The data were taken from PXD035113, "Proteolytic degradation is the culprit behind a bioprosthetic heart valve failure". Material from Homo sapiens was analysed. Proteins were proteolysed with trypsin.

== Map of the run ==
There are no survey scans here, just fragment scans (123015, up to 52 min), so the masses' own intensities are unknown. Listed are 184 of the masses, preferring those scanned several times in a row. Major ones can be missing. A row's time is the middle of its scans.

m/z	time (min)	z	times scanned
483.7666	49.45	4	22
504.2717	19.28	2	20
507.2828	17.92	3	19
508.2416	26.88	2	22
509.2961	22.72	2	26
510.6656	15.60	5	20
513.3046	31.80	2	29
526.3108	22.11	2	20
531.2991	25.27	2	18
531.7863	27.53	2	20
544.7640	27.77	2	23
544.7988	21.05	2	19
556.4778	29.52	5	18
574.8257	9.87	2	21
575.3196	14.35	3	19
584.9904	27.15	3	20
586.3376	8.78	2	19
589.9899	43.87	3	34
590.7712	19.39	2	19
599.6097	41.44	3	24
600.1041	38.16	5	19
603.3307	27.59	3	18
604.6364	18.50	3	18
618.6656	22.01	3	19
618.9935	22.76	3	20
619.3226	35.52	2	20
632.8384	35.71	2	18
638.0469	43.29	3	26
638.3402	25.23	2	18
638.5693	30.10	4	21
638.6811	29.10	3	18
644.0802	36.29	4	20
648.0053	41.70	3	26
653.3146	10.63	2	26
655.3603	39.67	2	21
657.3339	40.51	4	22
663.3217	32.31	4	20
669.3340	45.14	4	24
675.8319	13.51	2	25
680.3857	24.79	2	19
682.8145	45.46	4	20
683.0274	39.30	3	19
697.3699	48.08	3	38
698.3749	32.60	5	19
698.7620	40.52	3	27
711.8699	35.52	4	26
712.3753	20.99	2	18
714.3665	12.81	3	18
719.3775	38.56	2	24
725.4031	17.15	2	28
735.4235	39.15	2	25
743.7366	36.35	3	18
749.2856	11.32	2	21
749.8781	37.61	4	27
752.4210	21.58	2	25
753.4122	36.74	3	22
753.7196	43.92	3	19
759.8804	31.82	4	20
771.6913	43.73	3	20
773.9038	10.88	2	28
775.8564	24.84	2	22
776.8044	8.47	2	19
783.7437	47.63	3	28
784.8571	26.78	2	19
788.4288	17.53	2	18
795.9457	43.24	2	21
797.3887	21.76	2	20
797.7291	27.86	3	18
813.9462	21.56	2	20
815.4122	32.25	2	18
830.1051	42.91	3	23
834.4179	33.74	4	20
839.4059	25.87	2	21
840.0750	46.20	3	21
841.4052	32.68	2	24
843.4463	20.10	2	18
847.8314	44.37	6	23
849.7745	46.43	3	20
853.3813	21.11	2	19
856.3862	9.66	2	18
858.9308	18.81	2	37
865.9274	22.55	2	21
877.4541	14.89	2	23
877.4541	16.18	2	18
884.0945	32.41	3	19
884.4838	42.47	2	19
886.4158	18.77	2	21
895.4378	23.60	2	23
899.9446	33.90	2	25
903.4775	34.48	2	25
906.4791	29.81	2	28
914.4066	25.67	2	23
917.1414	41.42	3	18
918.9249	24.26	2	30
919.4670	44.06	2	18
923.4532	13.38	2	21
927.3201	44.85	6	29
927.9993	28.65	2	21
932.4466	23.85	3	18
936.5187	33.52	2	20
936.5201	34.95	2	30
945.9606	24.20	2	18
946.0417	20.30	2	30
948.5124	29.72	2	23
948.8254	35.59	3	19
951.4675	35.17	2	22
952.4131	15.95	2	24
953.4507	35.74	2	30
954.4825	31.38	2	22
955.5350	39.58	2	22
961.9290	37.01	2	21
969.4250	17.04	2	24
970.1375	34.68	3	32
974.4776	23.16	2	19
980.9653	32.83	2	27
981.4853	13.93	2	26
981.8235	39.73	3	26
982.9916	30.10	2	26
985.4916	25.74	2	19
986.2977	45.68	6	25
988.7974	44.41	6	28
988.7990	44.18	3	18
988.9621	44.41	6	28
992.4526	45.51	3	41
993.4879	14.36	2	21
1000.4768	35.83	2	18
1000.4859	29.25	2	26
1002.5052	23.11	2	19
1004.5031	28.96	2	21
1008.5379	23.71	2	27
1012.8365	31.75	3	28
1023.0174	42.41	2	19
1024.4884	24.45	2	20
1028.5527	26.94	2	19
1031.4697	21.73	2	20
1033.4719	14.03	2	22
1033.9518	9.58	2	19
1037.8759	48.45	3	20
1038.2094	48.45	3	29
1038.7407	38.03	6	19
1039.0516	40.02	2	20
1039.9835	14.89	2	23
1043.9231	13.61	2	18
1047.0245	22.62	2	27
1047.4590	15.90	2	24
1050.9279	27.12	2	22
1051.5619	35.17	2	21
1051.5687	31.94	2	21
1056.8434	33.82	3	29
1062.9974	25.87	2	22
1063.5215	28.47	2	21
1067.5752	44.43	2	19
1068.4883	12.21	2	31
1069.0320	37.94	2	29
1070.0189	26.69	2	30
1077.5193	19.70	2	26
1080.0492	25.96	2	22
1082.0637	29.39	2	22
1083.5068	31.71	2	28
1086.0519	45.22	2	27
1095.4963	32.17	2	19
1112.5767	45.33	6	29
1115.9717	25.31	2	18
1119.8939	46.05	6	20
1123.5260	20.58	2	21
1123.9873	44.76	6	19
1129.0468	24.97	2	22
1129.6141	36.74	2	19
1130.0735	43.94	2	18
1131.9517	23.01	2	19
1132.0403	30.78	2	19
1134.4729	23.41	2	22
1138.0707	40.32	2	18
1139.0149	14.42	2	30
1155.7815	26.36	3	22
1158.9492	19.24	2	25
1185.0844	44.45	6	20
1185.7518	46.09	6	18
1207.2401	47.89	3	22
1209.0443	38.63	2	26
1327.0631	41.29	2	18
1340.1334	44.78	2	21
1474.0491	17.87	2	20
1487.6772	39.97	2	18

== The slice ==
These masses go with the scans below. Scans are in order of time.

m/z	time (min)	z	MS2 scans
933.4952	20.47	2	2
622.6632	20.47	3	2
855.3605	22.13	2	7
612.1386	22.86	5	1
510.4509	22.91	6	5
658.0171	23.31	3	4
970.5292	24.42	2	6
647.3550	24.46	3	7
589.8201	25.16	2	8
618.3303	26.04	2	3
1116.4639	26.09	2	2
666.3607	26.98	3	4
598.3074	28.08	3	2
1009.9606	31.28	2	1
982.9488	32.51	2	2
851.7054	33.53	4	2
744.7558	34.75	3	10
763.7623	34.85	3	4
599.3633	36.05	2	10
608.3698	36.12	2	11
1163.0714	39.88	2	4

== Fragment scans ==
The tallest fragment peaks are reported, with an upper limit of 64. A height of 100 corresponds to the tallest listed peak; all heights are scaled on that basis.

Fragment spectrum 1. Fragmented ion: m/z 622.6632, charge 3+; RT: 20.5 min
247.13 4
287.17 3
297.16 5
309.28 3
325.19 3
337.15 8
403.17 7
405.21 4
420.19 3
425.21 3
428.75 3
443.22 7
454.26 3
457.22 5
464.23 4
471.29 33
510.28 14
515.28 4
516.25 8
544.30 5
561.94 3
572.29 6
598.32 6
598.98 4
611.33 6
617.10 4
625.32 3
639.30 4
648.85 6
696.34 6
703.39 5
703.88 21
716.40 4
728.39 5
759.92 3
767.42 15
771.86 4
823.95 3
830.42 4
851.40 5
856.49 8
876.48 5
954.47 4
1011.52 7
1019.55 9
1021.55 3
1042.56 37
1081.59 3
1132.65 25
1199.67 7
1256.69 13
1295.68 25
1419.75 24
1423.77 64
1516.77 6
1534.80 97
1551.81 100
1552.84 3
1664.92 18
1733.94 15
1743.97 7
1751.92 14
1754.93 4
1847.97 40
Explained peaks:
471.29	y(4)
728.39	y(6)
856.49	y(7)
428.75	y(7)++
1019.55	y(8)
510.28	y(8)++
1132.65	y(9)
1295.68	y(10)
1423.77	y(11)
1551.81	y(12)
1664.92	y(13)
1751.92	y(14)
876.48	y(14)++
443.22	b(5)
454.26	y(4)-NH3
703.39	y(11)-H2O++
703.88	y(11)-NH3++
1534.80	y(12)-NH3
767.42	y(12)-H2O++
823.95	y(13)-H2O++
1733.94	y(14)-H2O
297.16	b(4)-H2O
425.21	b(5)-H2O
625.32	b(11)-NH3++
405.21	internal QYI
420.19	internal QQY
Interpretation: GGSIQQYIYKQEPVQK (99%)

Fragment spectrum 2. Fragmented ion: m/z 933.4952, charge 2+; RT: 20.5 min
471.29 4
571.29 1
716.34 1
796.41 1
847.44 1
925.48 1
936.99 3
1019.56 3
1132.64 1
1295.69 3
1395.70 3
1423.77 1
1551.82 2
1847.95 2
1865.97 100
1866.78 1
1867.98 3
The same neutral mass as scan 1, at another charge and at about the same time. Recurring here: scan 1's y(4), y(8), y(9), y(10), y(11) and y(12).
Explained peaks:
471.29	y(4)
1019.56	y(8)
1132.64	y(9)
1295.69	y(10)
1423.77	y(11)
1551.82	y(12)
571.29	b(6)
847.44	b(8)
1395.70	b(12)
796.41	b(14)++
716.34	b(7)-H2O
Interpretation: GGSIQQYIYKQEPVQK (90%)

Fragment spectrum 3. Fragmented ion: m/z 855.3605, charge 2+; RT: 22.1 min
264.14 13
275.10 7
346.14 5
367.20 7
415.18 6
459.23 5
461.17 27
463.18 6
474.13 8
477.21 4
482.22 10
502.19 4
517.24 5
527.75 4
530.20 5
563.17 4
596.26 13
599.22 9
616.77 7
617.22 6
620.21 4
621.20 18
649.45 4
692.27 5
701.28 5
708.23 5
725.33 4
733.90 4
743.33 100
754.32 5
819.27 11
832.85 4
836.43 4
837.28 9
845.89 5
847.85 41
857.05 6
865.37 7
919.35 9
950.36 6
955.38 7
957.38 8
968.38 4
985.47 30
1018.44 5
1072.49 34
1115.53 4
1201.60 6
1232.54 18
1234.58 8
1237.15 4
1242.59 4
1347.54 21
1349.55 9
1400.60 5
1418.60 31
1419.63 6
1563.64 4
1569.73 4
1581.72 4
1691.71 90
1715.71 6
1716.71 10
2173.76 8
Explained peaks:
367.20	y(3)
482.22	y(4)
596.26	y(5)
743.33	y(6)
985.47	y(8)
1072.49	y(9)
1232.54	y(10)
616.77	y(10)++
1347.54	y(11)
1418.60	y(12)
725.33	y(6)-H2O
527.75	y(9)-H2O++
1400.60	y(12)-H2O
701.28	y(12)-NH3++
1563.64	y(13)-H2O
275.10	b(2)-NH3
346.14	b(3)-NH3
461.17	b(4)-NH3
620.21	b(5)-H2O
621.20	b(5)-NH3
708.23	b(6)-NH3
837.28	b(7)-NH3
950.36	b(8)-NH3
264.14	a(2)
Interpretation: QYADC[+57.0215]SEIFNDGYK (99%)

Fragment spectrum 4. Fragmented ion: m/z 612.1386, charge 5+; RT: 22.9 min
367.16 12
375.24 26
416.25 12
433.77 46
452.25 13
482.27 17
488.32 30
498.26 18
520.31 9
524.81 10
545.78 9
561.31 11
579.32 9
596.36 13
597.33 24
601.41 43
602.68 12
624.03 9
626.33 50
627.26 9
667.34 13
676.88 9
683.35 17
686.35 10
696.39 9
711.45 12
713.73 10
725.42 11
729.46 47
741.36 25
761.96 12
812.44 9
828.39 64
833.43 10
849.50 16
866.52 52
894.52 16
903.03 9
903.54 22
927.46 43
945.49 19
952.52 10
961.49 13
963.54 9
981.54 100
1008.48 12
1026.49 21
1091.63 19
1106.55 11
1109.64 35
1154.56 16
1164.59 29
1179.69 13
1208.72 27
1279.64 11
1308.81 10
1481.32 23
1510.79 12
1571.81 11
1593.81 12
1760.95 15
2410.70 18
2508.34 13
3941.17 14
Explained peaks:
375.24	y(3)
488.32	y(4)
601.41	y(5)
729.46	y(6)
866.52	y(7)
433.77	y(7)++
927.46	b(9)
711.45	y(6)-H2O
849.50	y(7)-NH3
963.54	y(8)-NH3
482.27	y(8)-NH3++
1091.63	y(9)-NH3
667.34	b(13)-NH3++
597.33	internal PDATLV
Interpretation: VSDIRPGSDPTKPDATLVVKNHQLIVTR (60%)

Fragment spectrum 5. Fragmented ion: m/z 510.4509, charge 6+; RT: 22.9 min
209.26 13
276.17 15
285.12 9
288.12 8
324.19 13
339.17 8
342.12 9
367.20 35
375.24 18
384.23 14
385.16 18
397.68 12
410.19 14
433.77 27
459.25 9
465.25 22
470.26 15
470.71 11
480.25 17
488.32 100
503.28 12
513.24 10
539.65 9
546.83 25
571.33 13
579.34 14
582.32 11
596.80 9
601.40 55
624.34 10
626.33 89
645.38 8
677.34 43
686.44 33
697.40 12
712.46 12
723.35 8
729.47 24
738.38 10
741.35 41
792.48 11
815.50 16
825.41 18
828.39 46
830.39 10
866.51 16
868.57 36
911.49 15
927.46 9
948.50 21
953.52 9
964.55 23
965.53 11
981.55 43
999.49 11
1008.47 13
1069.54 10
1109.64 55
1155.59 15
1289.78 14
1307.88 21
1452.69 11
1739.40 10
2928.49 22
Explained peaks:
375.24	y(3)
488.32	y(4)
601.40	y(5)
729.47	y(6)
866.51	y(7)
433.77	y(7)++
981.55	y(8)
1109.64	y(9)
571.33	b(5)
927.46	b(9)
1289.78	y(11)-H2O
645.38	y(11)-H2O++
Interpretation: VSDIRPGSDPTKPDATLVVKN[+0.9840]HQLIVTR (90%)

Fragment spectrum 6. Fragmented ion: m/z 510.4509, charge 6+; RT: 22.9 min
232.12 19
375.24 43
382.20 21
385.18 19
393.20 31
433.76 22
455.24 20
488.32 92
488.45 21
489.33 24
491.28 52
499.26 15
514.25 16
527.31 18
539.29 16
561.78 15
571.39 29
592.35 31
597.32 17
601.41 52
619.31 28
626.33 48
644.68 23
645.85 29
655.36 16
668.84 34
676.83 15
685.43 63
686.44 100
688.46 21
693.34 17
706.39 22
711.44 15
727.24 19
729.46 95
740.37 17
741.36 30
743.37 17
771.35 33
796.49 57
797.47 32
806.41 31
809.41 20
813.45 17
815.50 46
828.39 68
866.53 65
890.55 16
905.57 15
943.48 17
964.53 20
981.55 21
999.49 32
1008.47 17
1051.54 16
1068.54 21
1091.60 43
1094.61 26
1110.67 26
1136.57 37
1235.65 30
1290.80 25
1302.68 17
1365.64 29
The same precursor as scan 5 and at about the same time. Shared peaks include that scan's y(3), y(4), y(5), y(6), y(7), y(7)++ and y(8).
Explained peaks:
375.24	y(3)
488.32	y(4)
601.41	y(5)
729.46	y(6)
866.53	y(7)
433.76	y(7)++
981.55	y(8)
491.28	y(8)++
711.44	y(6)-H2O
964.53	y(8)-NH3
1235.65	b(12)-H2O
597.32	internal PDATLV
Interpretation: VSDIRPGSDPTKPDATLVVKN[+0.9840]HQLIVTR (55%)

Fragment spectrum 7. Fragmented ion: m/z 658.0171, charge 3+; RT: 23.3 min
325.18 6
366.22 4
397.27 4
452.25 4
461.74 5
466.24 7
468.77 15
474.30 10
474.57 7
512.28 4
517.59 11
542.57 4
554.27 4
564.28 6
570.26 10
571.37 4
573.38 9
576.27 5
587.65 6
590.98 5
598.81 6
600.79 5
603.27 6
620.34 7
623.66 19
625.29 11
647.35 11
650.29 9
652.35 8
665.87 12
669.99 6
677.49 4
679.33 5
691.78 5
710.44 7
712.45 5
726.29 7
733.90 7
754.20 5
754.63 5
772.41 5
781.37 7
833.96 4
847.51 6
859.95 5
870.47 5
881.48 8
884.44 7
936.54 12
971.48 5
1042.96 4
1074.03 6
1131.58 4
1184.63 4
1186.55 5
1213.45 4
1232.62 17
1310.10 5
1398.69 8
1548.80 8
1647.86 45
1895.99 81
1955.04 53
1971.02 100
Explained peaks:
474.30	y(4)
573.38	y(5)
710.44	y(6)
936.54	y(8)
468.77	y(8)++
512.28	y(9)++
665.87	y(12)++
1548.80	y(13)
1647.86	y(14)
587.65	y(15)+++
325.18	b(3)
625.29	b(5)-NH3
466.24	b(8)-H2O++
652.35	parent-NH3+++
554.27	internal VW[+31.9898]VH
Interpretation: NPLVW[+31.9898]VHASPEHVVVTR (90%)

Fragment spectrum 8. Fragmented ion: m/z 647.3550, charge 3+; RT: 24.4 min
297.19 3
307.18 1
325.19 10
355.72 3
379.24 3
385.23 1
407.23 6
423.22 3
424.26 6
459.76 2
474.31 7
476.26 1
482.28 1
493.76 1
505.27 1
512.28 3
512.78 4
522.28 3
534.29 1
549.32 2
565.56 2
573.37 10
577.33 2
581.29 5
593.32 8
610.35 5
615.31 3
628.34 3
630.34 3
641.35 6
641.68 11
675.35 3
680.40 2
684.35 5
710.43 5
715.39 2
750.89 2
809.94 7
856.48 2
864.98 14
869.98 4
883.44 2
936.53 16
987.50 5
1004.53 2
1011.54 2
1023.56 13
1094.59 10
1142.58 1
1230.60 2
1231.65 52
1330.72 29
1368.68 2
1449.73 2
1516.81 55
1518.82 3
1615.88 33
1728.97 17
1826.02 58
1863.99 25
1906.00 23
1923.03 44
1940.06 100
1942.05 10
Relative to scan 7, the neutral mass is about 31.99 Da lighter. The peaks in common include scan 7's b(3), y(4), y(5), y(6), y(8) and y(9)++. Shifted by that mass: scan 7's y(13) to 1516.81, y(14) to 1615.88.
Explained peaks:
474.31	y(4)
573.37	y(5)
710.43	y(6)
355.72	y(6)++
936.53	y(8)
1023.56	y(9)
512.28	y(9)++
1094.59	y(10)
1231.65	y(11)
1330.72	y(12)
1516.81	y(13)
1615.88	y(14)
1728.97	y(15)
864.98	y(15)++
1826.02	y(16)
325.19	b(3)
424.26	b(4)
1004.53	b(9)
684.35	b(12)++
459.76	y(8)-H2O++
856.48	y(15)-NH3++
307.18	b(3)-H2O
407.23	b(4)-NH3
593.32	b(5)-NH3
987.50	b(9)-NH3
493.76	b(9)-H2O++
675.35	b(12)-H2O++
1449.73	b(13)-NH3
641.35	parent-H2O+++
641.68	parent-NH3+++
1940.06	parent
385.23	internal VWV
522.28	internal VWVH
Interpretation: NPLVWVHASPEHVVVTR (99%)

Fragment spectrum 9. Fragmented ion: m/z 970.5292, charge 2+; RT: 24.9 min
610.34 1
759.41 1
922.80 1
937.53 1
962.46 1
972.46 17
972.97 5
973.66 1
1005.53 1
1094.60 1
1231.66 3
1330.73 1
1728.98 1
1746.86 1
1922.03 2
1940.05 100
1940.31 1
Same neutral mass as scan 8, in a different charge state and at about the same time. Recurring here: scan 8's y(10), y(11) and y(12).
Explained peaks:
1094.60	y(10)
1231.66	y(11)
1330.73	y(12)
610.34	b(5)
1940.05	parent
Interpretation: NPLVWVHASPEHVVVTR (90%)

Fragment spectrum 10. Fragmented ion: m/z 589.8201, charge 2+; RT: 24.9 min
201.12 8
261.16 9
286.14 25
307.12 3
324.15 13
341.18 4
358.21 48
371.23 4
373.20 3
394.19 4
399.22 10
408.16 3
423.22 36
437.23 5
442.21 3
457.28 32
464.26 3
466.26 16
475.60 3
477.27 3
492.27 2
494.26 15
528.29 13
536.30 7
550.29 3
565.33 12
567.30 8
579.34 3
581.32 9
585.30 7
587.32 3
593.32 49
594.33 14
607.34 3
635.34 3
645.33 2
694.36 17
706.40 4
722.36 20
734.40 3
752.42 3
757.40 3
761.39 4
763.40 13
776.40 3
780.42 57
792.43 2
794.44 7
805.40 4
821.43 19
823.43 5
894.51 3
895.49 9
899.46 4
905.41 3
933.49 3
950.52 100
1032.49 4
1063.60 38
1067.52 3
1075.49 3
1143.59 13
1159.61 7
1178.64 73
Explained peaks:
261.16	y(2)
358.21	y(3)
457.28	y(4)
594.33	y(5)
780.42	y(6)
950.52	y(8)
1063.60	y(9)
286.14	b(3)
399.22	b(4)
585.30	b(5)
722.36	b(6)
821.43	b(7)
341.18	y(3)-NH3
763.40	y(6)-NH3
933.49	y(8)-NH3
567.30	b(5)-H2O
201.12	a(2)
371.23	a(4)
694.36	a(6)
581.32	parent-NH3++
1178.64	parent
324.15	internal WH
423.22	internal WHV
437.23	internal IWH
536.30	internal IWHV
Interpretation: DLGIWHVPNK (99%)

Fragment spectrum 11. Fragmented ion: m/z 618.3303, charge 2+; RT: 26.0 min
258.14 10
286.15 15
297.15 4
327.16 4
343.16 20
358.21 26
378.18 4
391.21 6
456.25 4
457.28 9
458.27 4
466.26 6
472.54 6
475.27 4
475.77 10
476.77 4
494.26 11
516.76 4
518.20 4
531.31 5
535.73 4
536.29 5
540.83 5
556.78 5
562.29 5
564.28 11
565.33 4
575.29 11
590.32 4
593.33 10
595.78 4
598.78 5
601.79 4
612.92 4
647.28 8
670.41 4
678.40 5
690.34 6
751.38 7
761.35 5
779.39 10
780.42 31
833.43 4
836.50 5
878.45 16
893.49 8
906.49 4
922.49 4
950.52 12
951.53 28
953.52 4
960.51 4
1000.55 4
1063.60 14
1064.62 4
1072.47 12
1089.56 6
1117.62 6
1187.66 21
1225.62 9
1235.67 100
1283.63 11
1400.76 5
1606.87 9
Compared with scan 10, this peptide measures about 57.02 Da heavier. The peaks in common include that scan's y(3), y(4), y(6), y(8) and y(9). Shifted by that mass: that scan's b(3) to 343.16, b(4) to 456.25, b(6) to 779.39, b(7) to 878.45.
Explained peaks:
358.21	y(3)
457.28	y(4)
780.42	y(6)
893.49	y(7)
950.52	y(8)
1063.60	y(9)
343.16	b(3)
456.25	b(4)
779.39	b(6)
878.45	b(7)
1089.56	b(9)
258.14	a(2)
Interpretation: [+57.0215]-DLGIWHVPNK (65%); D[+57.0215]LGIWHVPNK (25%)

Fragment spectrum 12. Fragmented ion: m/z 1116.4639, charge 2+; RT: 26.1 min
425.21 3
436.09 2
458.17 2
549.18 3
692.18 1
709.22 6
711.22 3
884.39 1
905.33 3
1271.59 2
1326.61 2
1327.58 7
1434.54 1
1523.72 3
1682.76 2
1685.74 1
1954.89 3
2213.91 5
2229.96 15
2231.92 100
Explained peaks:
425.21	y(3)
884.39	y(7)
1327.58	y(12)
1523.72	y(14)
436.09	b(3)
549.18	b(4)
709.22	b(5)
905.33	b(7)
2231.92	parent
Interpretation: C[+57.0215]DC[+57.0215]IC[+57.0215]PVGSQ[+0.9840]GLAC[+57.0215]EVSYR (70%); C[+57.0215]DC[+57.0215]IC[+57.0215]PVGSQGLAC[+57.0215]EVSYR isolated at M+1 (15%)

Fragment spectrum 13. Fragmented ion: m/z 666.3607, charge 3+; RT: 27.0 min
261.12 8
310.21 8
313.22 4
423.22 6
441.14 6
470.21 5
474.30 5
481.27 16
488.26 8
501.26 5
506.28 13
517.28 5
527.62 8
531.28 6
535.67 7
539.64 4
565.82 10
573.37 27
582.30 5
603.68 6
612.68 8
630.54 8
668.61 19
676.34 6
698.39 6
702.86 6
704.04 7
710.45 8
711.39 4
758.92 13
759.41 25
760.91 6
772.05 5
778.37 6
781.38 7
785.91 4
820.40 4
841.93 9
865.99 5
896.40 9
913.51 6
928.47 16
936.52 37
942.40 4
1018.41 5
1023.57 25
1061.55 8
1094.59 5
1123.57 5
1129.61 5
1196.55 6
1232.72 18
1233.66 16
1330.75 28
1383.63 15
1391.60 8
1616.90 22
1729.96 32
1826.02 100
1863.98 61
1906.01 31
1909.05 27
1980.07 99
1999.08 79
Explained peaks:
474.30	y(4)
573.37	y(5)
936.52	y(8)
1023.57	y(9)
1094.59	y(10)
758.92	y(13)++
1826.02	y(16)
913.51	y(16)++
481.27	b(4)
1061.55	b(9)
531.28	b(9)++
423.22	internal WVH
Interpretation: [+57.0215]-NPLVWVHASPEHVVVTR (40%)

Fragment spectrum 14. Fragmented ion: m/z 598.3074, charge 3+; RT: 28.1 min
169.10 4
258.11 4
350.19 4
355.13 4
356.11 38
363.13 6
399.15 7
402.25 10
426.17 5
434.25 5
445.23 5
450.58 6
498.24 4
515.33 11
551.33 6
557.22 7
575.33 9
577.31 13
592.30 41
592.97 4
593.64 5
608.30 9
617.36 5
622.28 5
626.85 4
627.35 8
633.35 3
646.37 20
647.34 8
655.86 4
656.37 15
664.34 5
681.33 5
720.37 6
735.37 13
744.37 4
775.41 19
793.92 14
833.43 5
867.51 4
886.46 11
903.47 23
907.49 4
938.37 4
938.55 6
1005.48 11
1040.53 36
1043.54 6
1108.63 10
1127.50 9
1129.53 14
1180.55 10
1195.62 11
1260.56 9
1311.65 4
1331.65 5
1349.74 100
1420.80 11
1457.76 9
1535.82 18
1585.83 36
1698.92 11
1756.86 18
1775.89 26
Explained peaks:
402.25	y(4)
515.33	y(5)
646.37	y(6)
775.41	y(7)
903.47	y(8)
1040.53	y(9)
577.31	y(10)++
626.85	y(11)++
1349.74	y(12)
1420.80	y(13)
1535.82	y(14)
258.11	b(2)
886.46	y(8)-NH3
355.13	b(3)-H2O
356.11	b(3)-NH3
426.17	b(4)-H2O
622.28	b(6)-H2O
735.37	b(7)-H2O
1129.53	b(10)-H2O
1260.56	b(11)-H2O
592.30	parent-H2O+++
169.10	internal AP
Interpretation: QEDAPVIHQEMIGGLR (99%)

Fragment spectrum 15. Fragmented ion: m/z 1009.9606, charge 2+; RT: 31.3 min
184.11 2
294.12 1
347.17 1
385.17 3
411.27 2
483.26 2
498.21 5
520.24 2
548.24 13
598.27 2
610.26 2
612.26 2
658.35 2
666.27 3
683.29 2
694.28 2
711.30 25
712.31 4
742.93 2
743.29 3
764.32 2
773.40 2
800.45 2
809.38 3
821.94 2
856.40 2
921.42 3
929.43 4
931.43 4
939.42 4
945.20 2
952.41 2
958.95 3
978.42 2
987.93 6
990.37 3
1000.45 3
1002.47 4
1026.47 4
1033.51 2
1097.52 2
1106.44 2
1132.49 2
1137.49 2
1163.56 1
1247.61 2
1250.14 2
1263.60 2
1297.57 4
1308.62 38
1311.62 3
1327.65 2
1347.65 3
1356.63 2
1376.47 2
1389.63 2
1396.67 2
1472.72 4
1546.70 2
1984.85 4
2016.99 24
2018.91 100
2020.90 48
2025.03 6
Explained peaks:
498.21	y(3)
612.26	y(4)
743.29	y(5)
856.40	y(6)
1026.47	y(8)
1097.52	y(9)
1308.62	y(11)
385.17	b(3)
548.24	b(4)
711.30	b(5)
1163.56	b(10)
809.38	y(13)-NH3++
1389.63	b(12)-H2O
520.24	a(4)
2018.91	parent
Interpretation: [+57.0215]-TPEYYPNAGLIMNYC[+57.0215]R (70%)

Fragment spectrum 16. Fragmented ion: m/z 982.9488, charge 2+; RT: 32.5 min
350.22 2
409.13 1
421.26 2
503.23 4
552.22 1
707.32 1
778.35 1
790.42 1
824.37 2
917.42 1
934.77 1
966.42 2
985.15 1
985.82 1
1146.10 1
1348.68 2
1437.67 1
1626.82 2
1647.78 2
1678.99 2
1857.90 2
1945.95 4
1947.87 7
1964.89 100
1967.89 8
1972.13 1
Explained peaks:
824.37	y(6)
1437.67	y(12)
1964.89	parent
Interpretation: HQDFN[+0.9840]SAVQLVENFC[+57.0215]R (25%); HQDFNSAVQ[+0.9840]LVENFC[+57.0215]R (20%)

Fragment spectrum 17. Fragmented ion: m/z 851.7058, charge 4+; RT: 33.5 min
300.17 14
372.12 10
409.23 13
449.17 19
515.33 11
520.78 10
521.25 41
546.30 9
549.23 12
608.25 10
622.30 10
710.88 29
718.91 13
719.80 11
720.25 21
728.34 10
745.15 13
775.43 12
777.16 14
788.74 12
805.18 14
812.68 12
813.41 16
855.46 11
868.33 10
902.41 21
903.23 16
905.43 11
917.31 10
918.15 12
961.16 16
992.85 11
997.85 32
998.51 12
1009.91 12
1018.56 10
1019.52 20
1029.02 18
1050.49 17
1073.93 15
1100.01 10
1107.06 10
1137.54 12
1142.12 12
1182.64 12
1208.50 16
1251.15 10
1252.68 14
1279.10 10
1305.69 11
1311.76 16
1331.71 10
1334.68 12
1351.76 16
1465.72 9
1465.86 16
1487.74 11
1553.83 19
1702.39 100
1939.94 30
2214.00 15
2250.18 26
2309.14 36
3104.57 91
Explained peaks: none
Interpretation: none found

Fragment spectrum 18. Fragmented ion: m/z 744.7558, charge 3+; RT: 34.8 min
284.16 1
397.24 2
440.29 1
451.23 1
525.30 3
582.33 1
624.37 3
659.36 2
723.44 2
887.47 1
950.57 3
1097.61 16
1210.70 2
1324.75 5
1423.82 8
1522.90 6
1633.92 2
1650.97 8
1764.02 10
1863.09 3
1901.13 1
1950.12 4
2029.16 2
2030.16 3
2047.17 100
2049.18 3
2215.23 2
Explained peaks:
659.36	y(5)
887.47	y(7)
1097.61	y(9)
1210.70	y(10)
1324.75	y(11)
1423.82	y(12)
1522.90	y(13)
1764.02	y(15)
1863.09	y(16)
1950.12	y(17)
2047.17	y(18)
582.33	b(6)
1633.92	y(14)-NH3
2029.16	y(18)-H2O
2030.16	y(18)-NH3
451.23	b(5)-H2O
284.16	internal PSV
397.24	internal PSVL
440.29	internal VLQV
525.30	internal PSVLQ
624.37	internal PSVLQV
Interpretation: GQPSVLQVVNLPIVERPVC[+57.0215]K (99%)

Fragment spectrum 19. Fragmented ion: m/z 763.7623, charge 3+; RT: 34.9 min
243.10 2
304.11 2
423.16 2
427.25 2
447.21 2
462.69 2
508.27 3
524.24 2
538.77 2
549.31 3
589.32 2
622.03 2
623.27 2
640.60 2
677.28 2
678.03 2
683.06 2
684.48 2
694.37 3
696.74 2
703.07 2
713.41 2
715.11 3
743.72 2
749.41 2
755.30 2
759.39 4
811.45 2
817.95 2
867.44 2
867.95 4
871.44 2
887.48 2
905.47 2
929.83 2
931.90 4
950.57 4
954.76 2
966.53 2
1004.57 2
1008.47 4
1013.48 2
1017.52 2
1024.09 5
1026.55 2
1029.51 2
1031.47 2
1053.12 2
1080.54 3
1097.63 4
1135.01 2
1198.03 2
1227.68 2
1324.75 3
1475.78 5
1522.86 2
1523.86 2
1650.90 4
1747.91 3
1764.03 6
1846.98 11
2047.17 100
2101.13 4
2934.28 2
Explained peaks:
887.48	y(7)
1097.63	y(9)
549.31	y(9)++
1324.75	y(11)
1522.86	y(13)
1764.03	y(15)
2047.17	y(18)
1024.09	y(18)++
243.10	b(2)
1523.86	y(13) iso1
Interpretation: [+57.0215]-GQPSVLQVVNLPIVERPVC[+57.0215]K (30%)

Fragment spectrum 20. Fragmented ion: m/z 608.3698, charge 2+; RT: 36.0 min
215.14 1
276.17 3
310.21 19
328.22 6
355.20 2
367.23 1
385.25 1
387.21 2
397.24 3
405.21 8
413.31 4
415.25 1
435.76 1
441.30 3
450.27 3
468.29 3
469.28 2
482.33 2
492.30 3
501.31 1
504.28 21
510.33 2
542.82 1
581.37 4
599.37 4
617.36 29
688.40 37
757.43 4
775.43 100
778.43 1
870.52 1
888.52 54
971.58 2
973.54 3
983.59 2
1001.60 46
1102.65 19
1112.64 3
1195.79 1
Explained peaks:
276.17	y(2)
405.21	y(3)
504.28	y(4)
617.36	y(5)
688.40	y(6)
775.43	y(7)
888.52	y(8)
1001.60	y(9)
1102.65	y(10)
215.14	b(2)
328.22	b(3)
441.30	b(4)
599.37	b(6)
757.43	y(7)-H2O
435.76	y(8)-H2O++
983.59	y(9)-H2O
492.30	y(9)-H2O++
542.82	y(10)-H2O++
310.21	b(3)-H2O
510.33	b(5)-H2O
581.37	b(6)-H2O
413.31	a(4)
415.25	internal TLLS
Interpretation: ITLLSALVETR (99%)

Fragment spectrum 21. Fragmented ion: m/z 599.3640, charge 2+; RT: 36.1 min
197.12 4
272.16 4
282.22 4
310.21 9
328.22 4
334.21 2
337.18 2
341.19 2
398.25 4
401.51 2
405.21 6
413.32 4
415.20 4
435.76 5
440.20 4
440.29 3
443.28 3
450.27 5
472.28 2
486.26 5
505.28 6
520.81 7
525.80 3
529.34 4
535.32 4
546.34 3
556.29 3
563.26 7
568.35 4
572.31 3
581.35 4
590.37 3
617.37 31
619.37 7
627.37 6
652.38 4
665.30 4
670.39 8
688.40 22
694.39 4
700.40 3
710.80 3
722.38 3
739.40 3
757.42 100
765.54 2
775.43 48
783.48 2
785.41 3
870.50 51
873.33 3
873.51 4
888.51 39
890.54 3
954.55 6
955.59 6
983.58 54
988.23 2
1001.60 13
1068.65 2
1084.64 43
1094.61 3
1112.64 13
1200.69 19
Against scan 20, this peptide measures about 18.01 Da lighter. The peaks in common include scan 20's b(3), y(3), y(5) and y(6). Shifted by that mass: scan 20's b(6) to 581.35, y(7) to 757.42, y(8) to 870.50, y(9) to 983.58, y(10) to 1084.64.
Explained peaks:
405.21	y(3)
617.37	y(5)
688.40	y(6)
757.42	y(7)
870.50	y(8)
435.76	y(8)++
983.58	y(9)
1084.64	y(10)
328.22	b(3)
581.35	b(6)
486.26	y(4)-H2O
670.39	y(6)-H2O
739.40	y(7)-H2O
310.21	b(3)-H2O
Interpretation: ITLLS[-18.0106]ALVETR (85%)

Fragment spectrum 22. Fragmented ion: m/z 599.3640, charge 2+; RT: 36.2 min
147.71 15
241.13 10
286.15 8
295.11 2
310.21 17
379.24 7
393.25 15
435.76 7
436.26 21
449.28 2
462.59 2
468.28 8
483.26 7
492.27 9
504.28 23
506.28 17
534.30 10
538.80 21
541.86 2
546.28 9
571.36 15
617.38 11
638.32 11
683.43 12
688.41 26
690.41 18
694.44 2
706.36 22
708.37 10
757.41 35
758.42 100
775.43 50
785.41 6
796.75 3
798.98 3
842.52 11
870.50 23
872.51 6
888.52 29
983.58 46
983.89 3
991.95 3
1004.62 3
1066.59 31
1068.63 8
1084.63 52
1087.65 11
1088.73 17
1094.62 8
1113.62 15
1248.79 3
Explained peaks:
504.28	y(4)
688.41	y(6)
757.41	y(7)
870.50	y(8)
435.76	y(8)++
983.58	y(9)
1084.63	y(10)
694.44	b(7)
534.30	y(10)-NH3++
310.21	b(3)-H2O
Interpretation: ITLLS[-18.0106]ALVETR (35%); IT[-18.0106]LLSALVETR (10%)

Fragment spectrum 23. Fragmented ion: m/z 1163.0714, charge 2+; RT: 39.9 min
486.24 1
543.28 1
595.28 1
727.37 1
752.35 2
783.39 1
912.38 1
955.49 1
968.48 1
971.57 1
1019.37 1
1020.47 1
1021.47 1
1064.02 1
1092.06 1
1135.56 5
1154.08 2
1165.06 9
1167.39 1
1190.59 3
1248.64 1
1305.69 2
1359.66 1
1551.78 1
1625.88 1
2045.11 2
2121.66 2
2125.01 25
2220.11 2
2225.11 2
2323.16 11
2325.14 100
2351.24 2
Explained peaks:
752.35	y(7)
1135.56	y(12)
1248.64	y(13)
1305.69	y(14)
1551.78	y(16)
2125.01	y(22)
543.28	b(6)
1020.47	b(10)
1190.59	b(12)
1154.08	parent-H2O++
2325.14	parent
1021.47	b(10) iso1
Interpretation: VTPGSTC[+57.0215]AVFGLGGVGLSAVMGC[+57.0215]K (90%)

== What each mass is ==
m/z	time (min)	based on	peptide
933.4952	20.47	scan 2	GGSIQQYIYKQEPVQK
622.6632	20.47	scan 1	GGSIQQYIYKQEPVQK
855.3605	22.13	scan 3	QYADC[+57.0215]SEIFNDGYK
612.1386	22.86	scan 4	VSDIRPGSDPTKPDATLVVKNHQLIVTR (uncertain)
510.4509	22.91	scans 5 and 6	VSDIRPGSDPTKPDATLVVKN[+0.9840]HQLIVTR
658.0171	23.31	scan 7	NPLVW[+31.9898]VHASPEHVVVTR
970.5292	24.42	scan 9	NPLVWVHASPEHVVVTR
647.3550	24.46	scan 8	NPLVWVHASPEHVVVTR
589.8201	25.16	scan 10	DLGIWHVPNK
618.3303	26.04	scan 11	[+57.0215]-DLGIWHVPNK (site uncertain)
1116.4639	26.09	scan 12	C[+57.0215]DC[+57.0215]IC[+57.0215]PVGSQ[+0.9840]GLAC[+57.0215]EVSYR (uncertain)
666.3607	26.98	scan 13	[+57.0215]-NPLVWVHASPEHVVVTR (only a guess)
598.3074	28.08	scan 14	QEDAPVIHQEMIGGLR
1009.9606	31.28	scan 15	[+57.0215]-TPEYYPNAGLIMNYC[+57.0215]R (uncertain)
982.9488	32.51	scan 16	HQDFN[+0.9840]SAVQLVENFC[+57.0215]R (only a guess)
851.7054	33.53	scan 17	no label
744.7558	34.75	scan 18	GQPSVLQVVNLPIVERPVC[+57.0215]K
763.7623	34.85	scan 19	[+57.0215]-GQPSVLQVVNLPIVERPVC[+57.0215]K (only a guess)
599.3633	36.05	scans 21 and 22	ITLLS[-18.0106]ALVETR
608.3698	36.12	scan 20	ITLLSALVETR
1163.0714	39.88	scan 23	VTPGSTC[+57.0215]AVFGLGGVGLSAVMGC[+57.0215]K